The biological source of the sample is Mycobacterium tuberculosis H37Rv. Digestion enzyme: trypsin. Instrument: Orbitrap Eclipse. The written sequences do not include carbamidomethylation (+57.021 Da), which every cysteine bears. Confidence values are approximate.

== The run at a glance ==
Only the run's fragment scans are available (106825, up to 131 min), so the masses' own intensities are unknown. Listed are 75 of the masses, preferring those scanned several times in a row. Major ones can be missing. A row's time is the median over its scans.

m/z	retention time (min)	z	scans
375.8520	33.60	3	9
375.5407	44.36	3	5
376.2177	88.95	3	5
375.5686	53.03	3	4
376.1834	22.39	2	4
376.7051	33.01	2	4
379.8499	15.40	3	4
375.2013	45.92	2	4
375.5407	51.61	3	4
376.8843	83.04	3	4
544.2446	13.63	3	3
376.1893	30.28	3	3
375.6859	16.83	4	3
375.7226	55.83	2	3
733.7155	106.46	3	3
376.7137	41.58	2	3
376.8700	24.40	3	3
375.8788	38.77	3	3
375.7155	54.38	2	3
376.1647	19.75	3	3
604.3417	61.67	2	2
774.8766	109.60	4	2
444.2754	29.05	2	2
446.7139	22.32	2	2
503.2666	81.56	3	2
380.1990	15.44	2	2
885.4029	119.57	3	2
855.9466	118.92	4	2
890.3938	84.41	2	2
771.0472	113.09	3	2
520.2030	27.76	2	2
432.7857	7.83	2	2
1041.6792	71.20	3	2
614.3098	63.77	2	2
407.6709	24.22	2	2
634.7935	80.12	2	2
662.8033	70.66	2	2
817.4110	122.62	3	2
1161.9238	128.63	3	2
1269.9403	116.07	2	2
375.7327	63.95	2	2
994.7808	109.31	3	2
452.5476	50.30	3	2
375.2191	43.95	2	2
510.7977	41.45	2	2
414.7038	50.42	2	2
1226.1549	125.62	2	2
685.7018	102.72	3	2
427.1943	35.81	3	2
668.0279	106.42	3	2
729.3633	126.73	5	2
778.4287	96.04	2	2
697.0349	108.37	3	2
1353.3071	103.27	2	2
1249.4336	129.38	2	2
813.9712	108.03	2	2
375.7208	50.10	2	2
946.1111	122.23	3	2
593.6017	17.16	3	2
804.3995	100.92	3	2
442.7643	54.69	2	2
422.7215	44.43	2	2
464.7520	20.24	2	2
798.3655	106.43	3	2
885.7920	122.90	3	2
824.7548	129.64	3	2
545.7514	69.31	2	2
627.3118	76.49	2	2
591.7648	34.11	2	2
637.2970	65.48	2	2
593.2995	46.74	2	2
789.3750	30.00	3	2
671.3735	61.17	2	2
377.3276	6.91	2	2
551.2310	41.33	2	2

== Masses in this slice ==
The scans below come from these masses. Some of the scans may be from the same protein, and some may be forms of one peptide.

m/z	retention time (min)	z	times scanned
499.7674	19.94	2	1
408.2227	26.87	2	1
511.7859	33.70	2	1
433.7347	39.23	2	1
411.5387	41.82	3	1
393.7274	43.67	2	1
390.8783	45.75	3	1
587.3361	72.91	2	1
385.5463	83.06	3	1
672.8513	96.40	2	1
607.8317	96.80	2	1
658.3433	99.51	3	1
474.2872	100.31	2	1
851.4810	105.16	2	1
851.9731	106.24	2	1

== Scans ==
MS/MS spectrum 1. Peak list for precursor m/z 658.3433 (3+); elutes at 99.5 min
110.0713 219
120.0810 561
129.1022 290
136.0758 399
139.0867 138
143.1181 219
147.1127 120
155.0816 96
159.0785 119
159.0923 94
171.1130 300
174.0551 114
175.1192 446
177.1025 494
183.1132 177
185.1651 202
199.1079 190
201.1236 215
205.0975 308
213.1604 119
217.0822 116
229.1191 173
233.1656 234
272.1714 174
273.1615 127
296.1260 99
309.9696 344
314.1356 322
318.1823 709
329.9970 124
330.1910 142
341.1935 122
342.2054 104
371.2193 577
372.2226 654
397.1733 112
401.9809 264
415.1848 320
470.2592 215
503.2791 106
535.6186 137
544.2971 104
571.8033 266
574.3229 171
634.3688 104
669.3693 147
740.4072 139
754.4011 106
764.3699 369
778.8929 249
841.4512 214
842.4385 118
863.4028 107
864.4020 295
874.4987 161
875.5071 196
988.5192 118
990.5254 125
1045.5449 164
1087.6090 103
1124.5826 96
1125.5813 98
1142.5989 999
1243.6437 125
Suggested sequence: GFIVPTDTPGFTANTIGHK
Estimated confidence: 0.99
Peak identities:
- imm. H, 110.0713
- imm. F, 120.0810
- y1-H2O, 129.1022
- y1, 147.1127
- a2, 177.1025
- b2, 205.0975
- int(PTD-H2O), 296.1260
- int(PTD), 314.1356
- b3, 318.1823
- y3, 341.1935
- int(PTDT), 415.1848
- y11^2+, 571.8033
- y6, 669.3693
- y7, 740.4072
- y15^2+, 778.8929
- y8, 841.4512
- y9, 988.5192
- y10, 1045.5449
- y11-H2O, 1124.5826
- y11-NH3, 1125.5813
- y11, 1142.5989
- y12, 1243.6437

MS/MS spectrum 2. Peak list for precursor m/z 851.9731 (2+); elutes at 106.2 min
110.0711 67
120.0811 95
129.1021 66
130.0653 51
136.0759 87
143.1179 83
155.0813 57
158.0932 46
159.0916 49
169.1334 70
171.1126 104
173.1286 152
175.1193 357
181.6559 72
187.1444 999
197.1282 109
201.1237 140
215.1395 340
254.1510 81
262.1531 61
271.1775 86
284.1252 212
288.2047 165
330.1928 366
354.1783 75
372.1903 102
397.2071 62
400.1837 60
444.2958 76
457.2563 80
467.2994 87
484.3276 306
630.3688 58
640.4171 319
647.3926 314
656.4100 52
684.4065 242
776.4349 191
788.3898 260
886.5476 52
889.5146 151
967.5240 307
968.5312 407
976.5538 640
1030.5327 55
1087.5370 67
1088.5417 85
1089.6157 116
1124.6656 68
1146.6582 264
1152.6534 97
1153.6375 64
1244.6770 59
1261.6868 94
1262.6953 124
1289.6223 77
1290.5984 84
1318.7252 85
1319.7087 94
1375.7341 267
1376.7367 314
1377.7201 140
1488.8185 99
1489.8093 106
Suggested sequence: TILGGN(+0.98)GISLEYPVIR
Estimated confidence: 0.99
Peak identities:
- imm. Y, 136.0759
- int(LG-CO), 143.1179
- y1-NH3, 158.0932
- int(LG), 171.1126
- int(IS-CO), 173.1286
- y1, 175.1193
- a2, 187.1444
- b2-H2O, 197.1282
- int(IS), 201.1237
- b2, 215.1395
- y2-NH3, 271.1775
- y2, 288.2047
- y4-NH3, 467.2994
- y4, 484.3276
- y5-NH3, 630.3688
- y5, 647.3926
- y6, 776.4349
- y7, 889.5146
- y8, 976.5538
- y10, 1146.6582
- y11, 1261.6868
- y11 13C, 1262.6953
- y12, 1318.7252
- y13, 1375.7341
- y13 13C, 1376.7367
- y14, 1488.8185
- y14 13C, 1489.8093

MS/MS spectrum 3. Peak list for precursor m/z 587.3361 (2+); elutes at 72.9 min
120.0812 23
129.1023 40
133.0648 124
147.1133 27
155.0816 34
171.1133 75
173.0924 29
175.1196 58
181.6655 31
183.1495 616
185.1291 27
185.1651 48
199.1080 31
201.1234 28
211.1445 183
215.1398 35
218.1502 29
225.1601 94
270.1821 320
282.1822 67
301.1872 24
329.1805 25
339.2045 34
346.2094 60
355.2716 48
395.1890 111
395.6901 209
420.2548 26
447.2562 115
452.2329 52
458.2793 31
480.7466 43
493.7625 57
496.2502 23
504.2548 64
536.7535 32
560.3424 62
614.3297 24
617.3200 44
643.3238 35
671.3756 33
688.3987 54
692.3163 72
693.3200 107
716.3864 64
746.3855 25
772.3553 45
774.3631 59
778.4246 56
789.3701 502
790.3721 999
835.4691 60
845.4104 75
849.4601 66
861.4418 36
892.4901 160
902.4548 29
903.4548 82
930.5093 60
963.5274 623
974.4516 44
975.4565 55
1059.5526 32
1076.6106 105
Suggested sequence: PIAGFQLTQAK
Estimated confidence: 0.99
Peak identities:
- imm. F, 120.0812
- y1-H2O, 129.1023
- y1, 147.1133
- a2, 183.1495
- y2-NH3, 201.1234
- b2, 211.1445
- y2, 218.1502
- b3, 282.1822
- y3-NH3, 329.1805
- b4, 339.2045
- y3, 346.2094
- y4, 447.2562
- y5, 560.3424
- b6, 614.3297
- y6-NH3, 671.3756
- y6, 688.3987
- y7, 835.4691
- y8, 892.4901
- y9, 963.5274
- y10, 1076.6106

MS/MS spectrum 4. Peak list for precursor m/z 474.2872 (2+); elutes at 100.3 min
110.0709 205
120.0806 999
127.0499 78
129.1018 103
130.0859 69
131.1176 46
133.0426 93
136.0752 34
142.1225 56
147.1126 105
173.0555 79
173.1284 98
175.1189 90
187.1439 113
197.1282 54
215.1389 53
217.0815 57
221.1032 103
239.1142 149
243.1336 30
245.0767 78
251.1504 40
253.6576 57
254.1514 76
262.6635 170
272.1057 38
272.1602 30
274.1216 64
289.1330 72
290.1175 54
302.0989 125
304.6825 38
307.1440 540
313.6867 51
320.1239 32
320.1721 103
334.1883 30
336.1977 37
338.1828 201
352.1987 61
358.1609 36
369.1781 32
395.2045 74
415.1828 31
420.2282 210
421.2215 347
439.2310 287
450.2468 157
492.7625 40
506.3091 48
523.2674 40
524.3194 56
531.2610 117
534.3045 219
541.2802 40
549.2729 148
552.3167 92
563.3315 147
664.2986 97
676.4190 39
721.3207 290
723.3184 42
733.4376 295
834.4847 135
Suggested sequence: LTGLLGAFR
Estimated confidence: 0.99
Peak identities:
- imm. F, 120.0806
- y1, 175.1189
- a2, 187.1439
- b2-H2O, 197.1282
- b2, 215.1389
- b3-H2O, 254.1514
- b3, 272.1602
- y4, 450.2468
- y5, 563.3315
- y6, 676.4190
- y7, 733.4376
- y8, 834.4847
Probable co-eluting peptide: SLHTLFGDELCK, charge 3, m/z 473.90; its peaks: y1 147.1126, y2 307.1440, b3 338.1828, y3 420.2282, b4 439.2310, y4 549.2729, b5 552.3167, y5 664.2986, y6 721.3207

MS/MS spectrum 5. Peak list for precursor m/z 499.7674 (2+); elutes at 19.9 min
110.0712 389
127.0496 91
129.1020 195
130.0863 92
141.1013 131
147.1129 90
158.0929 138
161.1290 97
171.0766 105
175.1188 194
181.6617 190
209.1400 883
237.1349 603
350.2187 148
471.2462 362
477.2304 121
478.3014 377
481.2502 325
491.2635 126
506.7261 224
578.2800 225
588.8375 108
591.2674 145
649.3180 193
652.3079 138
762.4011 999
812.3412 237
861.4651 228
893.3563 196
Suggested sequence: HVIATSGADK
Estimated confidence: 0.99
Peak identities:
- imm. H, 110.0712
- y1-H2O, 129.1020
- y1-NH3, 130.0863
- y1, 147.1129
- a2, 209.1400
- b2, 237.1349
- b3, 350.2187
- y5, 477.2304
- y6, 578.2800
- y7, 649.3180
- y8, 762.4011
- y9, 861.4651

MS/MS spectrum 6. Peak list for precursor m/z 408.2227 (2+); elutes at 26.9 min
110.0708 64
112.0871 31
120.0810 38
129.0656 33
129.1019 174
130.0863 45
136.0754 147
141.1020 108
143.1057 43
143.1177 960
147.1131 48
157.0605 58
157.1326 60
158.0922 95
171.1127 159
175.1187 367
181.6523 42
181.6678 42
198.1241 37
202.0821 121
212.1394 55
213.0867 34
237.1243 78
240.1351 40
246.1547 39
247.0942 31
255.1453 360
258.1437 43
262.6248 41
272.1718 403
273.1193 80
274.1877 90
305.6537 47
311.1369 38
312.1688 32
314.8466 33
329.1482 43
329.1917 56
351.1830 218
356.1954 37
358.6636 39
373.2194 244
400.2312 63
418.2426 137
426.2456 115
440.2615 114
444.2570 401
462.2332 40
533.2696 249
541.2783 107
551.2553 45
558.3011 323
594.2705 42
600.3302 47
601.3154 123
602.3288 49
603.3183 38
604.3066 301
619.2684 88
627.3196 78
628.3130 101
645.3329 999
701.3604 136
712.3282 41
Suggested sequence: GLSNATPR
Estimated confidence: 0.99
Peak identities:
- imm. R-NH3, 112.0871
- a2, 143.1177
- y1-NH3, 158.0922
- b2, 171.1127
- y1, 175.1187
- int(SN), 202.0821
- b3-H2O, 240.1351
- y2-NH3, 255.1453
- b3, 258.1437
- y2, 272.1718
- int(SNA), 273.1193
- y3-NH3, 356.1954
- y3, 373.2194
- y4-H2O, 426.2456
- y4, 444.2570
- y5-NH3, 541.2783
- y5, 558.3011
- y6-H2O, 627.3196
- y6, 645.3329

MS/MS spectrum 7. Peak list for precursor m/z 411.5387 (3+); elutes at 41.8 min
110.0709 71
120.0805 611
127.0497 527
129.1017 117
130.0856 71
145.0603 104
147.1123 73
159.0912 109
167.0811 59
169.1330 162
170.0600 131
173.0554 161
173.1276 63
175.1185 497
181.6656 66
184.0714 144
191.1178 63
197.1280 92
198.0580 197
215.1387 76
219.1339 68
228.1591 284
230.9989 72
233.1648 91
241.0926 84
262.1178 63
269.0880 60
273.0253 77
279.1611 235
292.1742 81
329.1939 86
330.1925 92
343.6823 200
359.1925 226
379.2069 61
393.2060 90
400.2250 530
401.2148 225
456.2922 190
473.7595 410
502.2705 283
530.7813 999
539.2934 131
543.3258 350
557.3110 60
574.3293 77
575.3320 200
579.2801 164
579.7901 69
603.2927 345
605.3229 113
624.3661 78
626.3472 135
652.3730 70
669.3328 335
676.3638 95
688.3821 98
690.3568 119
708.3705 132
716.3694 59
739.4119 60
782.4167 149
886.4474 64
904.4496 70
Suggested sequence: GDGGFIERPER
Estimated confidence: 0.99
Peak identities:
- imm. F, 120.0805
- a2, 145.0603
- b2, 173.0554
- y1, 175.1185
- int(GGF), 262.1178
- b4-H2O, 269.0880
- y4^2+, 279.1611
- y5^2+, 343.6823
- y6^2+, 400.2250
- y3, 401.2148
- y7^2+, 473.7595
- y8^2+, 502.2705
- y9^2+, 530.7813
- y4, 557.3110
- y5-NH3, 669.3328
- y6-NH3, 782.4167

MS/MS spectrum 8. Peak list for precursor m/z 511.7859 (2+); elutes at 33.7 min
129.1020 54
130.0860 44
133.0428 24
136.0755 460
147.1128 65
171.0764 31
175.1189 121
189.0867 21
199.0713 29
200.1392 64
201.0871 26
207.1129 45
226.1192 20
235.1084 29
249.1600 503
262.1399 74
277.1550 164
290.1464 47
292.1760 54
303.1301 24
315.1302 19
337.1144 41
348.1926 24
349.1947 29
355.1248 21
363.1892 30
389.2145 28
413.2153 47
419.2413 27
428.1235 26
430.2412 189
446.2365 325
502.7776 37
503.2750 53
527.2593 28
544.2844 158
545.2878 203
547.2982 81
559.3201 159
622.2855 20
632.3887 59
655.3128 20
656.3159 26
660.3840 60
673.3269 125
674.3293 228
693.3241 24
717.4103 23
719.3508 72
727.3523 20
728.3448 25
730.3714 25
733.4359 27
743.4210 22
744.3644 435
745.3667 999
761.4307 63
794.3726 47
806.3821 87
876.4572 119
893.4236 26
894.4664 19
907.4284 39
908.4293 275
Suggested sequence: RVYQLTDK
Estimated confidence: 0.99
Peak identities:
- y1-H2O, 129.1020
- y1-NH3, 130.0860
- imm. Y, 136.0755
- y1, 147.1128
- y2, 262.1399
- y3, 363.1892
- b3, 419.2413
- precursor-H2O^2+, 502.7776
- precursor-NH3^2+, 503.2750
- b4, 547.2982
- a5, 632.3887
- b5, 660.3840
- a6, 733.4359
- b6-H2O, 743.4210
- b6, 761.4307
- b7, 876.4572
Probable co-eluting peptide: LYAENPSAR, charge 2, m/z 510.76; its peaks: y1 175.1189, b2 277.1550, b3 348.1926, y4 430.2412, y5 544.2844, y6 673.3269, y7 744.3644, y8 907.4284

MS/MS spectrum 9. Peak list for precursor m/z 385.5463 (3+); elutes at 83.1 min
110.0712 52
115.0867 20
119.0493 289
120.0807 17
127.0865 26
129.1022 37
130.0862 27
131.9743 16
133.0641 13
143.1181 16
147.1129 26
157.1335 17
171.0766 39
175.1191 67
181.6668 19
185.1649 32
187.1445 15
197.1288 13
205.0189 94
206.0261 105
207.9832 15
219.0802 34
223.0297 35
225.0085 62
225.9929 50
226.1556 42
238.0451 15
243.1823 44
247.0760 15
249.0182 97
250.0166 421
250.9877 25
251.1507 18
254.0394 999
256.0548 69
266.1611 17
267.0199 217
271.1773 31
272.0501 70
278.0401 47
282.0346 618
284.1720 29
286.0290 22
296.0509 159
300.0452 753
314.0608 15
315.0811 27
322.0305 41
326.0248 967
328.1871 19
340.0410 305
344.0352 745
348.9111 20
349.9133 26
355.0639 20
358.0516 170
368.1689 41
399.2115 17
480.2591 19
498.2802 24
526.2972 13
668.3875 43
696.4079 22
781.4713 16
Suggested sequence: LVDMAVELHK
Estimated confidence: 0.90
Peak identities:
- imm. H, 110.0712
- y1-H2O, 129.1022
- y1-NH3, 130.0862
- y1, 147.1129
- a2, 185.1649
- y2-H2O, 266.1611
- y2, 284.1720
- b3, 328.1871
- y4, 526.2972
- y6, 696.4079

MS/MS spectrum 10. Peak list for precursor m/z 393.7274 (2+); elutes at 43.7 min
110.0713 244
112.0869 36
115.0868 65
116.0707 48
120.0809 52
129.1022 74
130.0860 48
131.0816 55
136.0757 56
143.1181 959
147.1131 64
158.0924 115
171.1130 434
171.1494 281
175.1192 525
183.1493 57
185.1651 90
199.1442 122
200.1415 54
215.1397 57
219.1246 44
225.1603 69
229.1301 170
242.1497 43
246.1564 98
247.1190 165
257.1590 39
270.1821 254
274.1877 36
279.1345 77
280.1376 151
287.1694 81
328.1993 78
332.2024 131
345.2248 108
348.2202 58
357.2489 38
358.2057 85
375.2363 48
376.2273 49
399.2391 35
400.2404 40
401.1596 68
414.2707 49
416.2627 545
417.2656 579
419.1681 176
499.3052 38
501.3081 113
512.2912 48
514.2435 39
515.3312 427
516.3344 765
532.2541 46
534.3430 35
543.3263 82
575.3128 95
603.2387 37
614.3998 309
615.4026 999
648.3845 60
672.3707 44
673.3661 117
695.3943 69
Suggested sequence: LAGEAGLR
Estimated confidence: 0.30
Other possibilities: LGVGDLGR (0.25); none of these (0.45)
Peak identities, assuming the first:
- imm. R-NH3, 112.0869
- y1-NH3, 158.0924
- y1, 175.1192
- b3, 242.1497
- y3-NH3, 328.1993
- y3, 345.2248
- y4-NH3, 399.2391
- y4, 416.2627
- y7, 673.3661

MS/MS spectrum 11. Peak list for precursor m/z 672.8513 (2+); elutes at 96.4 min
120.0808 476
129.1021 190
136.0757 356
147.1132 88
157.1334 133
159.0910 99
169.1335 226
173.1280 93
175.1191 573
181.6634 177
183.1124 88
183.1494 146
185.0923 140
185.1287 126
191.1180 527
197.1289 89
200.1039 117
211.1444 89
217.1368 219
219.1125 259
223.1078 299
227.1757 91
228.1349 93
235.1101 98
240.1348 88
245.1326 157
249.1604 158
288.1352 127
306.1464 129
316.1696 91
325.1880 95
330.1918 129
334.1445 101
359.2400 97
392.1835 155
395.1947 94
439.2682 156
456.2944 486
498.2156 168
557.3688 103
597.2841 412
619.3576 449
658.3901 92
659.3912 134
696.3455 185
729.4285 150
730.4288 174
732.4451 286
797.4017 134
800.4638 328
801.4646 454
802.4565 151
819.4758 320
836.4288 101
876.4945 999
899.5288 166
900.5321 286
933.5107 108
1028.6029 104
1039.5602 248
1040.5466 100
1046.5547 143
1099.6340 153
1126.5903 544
Suggested sequence: AFSYGSLYPALR
Estimated confidence: 0.99
Peak identities:
- imm. F, 120.0808
- imm. Y, 136.0757
- int(AL-CO), 157.1334
- y1, 175.1191
- int(AL), 185.1287
- a2, 191.1180
- b2, 219.1125
- int(FS), 235.1101
- b3-H2O, 288.1352
- b3, 306.1464
- y3, 359.2400
- y4-NH3, 439.2682
- y4, 456.2944
- y5, 619.3576
- y6, 732.4451
- y7-H2O, 801.4646
- y7, 819.4758
- y8, 876.4945
- y9, 1039.5602
- y10, 1126.5903
Probable co-eluting peptide: LMAQVAAGIEAIR, charge 2, m/z 671.88; its peaks: b2 245.1326, b3 316.1696, y6 658.3901, y7 729.4285, y8 800.4638, y9 899.5288

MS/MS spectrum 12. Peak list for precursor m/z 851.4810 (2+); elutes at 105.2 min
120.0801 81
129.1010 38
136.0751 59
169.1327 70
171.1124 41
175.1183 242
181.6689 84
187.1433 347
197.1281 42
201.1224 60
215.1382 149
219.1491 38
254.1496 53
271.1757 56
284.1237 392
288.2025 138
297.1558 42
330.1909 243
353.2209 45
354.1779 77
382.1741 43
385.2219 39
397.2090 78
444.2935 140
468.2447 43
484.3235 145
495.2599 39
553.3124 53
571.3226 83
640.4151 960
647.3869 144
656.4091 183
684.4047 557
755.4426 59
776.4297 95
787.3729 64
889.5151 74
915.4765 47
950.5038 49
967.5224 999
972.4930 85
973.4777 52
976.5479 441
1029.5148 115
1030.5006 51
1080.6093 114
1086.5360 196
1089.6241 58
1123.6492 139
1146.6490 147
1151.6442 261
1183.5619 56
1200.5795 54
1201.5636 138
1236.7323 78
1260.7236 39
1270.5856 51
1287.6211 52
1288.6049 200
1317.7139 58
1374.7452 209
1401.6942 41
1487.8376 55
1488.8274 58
Against scan 2, the neutral mass is about 0.98 Da lighter. Shared peaks include scan 2's y1, y2, y4, y5, y6, y7, y8 and y10. Moved by the same mass: that scan's y12 to 1317.7139, y13 to 1374.7452, y14 to 1487.8376.
Suggested sequence: TILGGNGISLEYPVIR
Estimated confidence: 0.99
Peak identities:
- imm. Y, 136.0751
- y1, 175.1183
- a2, 187.1433
- b2-H2O, 197.1281
- b2, 215.1382
- y2-NH3, 271.1757
- y2, 288.2025
- y4, 484.3235
- y5, 647.3869
- y6, 776.4297
- y7, 889.5151
- y8, 976.5479
- y9, 1089.6241
- y10, 1146.6490
- y12, 1317.7139
- y13, 1374.7452
- y14, 1487.8376
Probable co-eluting peptide: RVEVSLPADLALSNGGGCDPVGVIR, charge 3, m/z 851.12; its peaks: b3 385.2219, y4 444.2935, b5 571.3226, y6 640.4151, b6 684.4047, y7 755.4426, y8 915.4765, b9 967.5224, y9 972.4930, y10 1029.5148, b10 1080.6093, y11 1086.5360, b11 1151.6442, y12 1200.5795

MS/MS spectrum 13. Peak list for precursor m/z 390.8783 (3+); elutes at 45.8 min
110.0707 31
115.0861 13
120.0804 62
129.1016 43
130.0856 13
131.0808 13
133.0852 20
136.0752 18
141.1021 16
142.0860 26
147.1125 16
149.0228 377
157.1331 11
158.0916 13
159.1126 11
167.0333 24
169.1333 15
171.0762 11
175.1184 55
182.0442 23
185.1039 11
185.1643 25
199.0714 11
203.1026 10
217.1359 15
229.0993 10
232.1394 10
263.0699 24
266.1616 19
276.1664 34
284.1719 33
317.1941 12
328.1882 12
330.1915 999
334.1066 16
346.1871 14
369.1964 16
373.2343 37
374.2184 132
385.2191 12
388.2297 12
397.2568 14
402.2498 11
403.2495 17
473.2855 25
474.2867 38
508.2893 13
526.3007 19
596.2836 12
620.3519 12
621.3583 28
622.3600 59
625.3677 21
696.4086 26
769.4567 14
Against scan 9, the neutral mass is about 16.00 Da heavier. The peaks in common include scan 9's b3, y1, y2, y4 and y6.
Suggested sequence: LVDM(+15.99)AVELHK
Estimated confidence: 0.90
Peak identities:
- imm. H, 110.0707
- y1-H2O, 129.1016
- y1-NH3, 130.0856
- y1, 147.1125
- a2, 185.1643
- y2-H2O, 266.1616
- y2, 284.1719
- b3, 328.1882
- y3, 397.2568
- y4-H2O, 508.2893
- y4, 526.3007
- y5, 625.3677
- y6, 696.4086

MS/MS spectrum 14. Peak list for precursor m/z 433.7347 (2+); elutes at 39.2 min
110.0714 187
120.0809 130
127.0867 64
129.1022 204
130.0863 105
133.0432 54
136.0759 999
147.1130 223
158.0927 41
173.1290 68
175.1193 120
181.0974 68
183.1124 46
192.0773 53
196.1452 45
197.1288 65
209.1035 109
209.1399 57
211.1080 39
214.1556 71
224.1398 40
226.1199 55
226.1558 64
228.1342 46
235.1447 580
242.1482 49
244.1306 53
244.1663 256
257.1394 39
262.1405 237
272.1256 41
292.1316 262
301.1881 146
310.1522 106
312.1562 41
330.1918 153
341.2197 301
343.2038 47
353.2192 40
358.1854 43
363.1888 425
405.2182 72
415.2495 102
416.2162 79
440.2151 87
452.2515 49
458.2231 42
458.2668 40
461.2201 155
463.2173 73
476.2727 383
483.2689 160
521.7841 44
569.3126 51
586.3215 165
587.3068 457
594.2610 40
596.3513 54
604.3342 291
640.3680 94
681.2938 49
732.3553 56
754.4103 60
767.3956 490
Compared with scan 8, this peptide measures about 156.10 Da lighter. Shared peaks include that scan's y1, y2 and y3.
Suggested sequence: VYQLTDK
Estimated confidence: 0.99
Peak identities:
- y1-H2O, 129.1022
- y1-NH3, 130.0863
- imm. Y, 136.0759
- y1, 147.1130
- int(QL-CO), 214.1556
- a2, 235.1447
- int(QL), 242.1482
- y2-H2O, 244.1306
- y2, 262.1405
- int(YQ), 292.1316
- y3, 363.1888
- int(QLTD), 458.2231
- y4-H2O, 458.2668
- y4, 476.2727
- y5-H2O, 586.3215
- y5-NH3, 587.3068
- y5, 604.3342
- y6, 767.3956

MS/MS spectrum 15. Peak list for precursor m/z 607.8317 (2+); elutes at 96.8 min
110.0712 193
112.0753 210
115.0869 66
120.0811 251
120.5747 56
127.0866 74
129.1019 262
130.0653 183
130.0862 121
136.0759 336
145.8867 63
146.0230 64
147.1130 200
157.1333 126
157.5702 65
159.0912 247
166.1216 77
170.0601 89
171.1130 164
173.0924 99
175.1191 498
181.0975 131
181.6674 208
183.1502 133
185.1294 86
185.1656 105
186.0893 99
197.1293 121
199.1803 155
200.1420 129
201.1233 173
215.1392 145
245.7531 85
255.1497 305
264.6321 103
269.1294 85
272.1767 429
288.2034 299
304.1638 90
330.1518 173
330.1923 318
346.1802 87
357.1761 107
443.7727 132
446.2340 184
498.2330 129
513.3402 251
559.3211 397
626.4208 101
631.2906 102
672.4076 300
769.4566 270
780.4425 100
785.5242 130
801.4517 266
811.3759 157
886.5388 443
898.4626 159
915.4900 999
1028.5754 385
Suggested sequence: WLNELIAAER
Estimated confidence: 0.99
Peak identities:
- imm. W, 159.0912
- y1, 175.1191
- a2, 272.1767
- y2, 304.1638
- int(LNE), 357.1761
- y4, 446.2340
- y5, 559.3211
- y6, 672.4076
- y7, 801.4517
- y8-NH3, 898.4626
- y8, 915.4900
- y9, 1028.5754

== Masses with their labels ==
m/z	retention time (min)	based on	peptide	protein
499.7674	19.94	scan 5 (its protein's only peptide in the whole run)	HVIATSGADK	mtc28 (rests on one peptide)
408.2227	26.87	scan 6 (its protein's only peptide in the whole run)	GLSNATPR	rpfA (rests on one peptide)
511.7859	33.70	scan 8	RVYQLTDK	Conserved protein (P71704)
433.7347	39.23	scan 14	VYQLTDK	Conserved protein (P71704)
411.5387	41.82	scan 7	GDGGFIERPER	pgsA1
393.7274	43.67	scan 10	LAGEAGLR (only a guess)	-
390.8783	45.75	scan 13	LVDM(+15.99)AVELHK	fadE7
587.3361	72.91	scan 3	PIAGFQLTQAK	fadE7
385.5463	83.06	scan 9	LVDMAVELHK	fadE7
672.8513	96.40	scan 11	AFSYGSLYPALR	Conserved protein (P71704)
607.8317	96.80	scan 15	WLNELIAAER	Conserved protein (P71704)
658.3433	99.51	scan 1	GFIVPTDTPGFTANTIGHK	fadE7
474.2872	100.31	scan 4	LTGLLGAFR	Conserved protein (P71704)
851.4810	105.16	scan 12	TILGGNGISLEYPVIR	fadE7
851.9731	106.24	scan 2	TILGGN(+0.98)GISLEYPVIR	fadE7

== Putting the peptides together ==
- Scans 1, 2, 3, 9, 12 and 13: 4 peptides of Acyl-CoA dehydrogenase FadE7 (fadE7, P95208). These scans cover residues 195-213, 285-305 and 347-362 of its 395 residues.
- Scans 4, 8, 11, 14 and 15: 5 peptides of Conserved protein (Rv0047c, P71704). These scans cover residues 24-44, 68-75 and 162-171 of its 180 residues.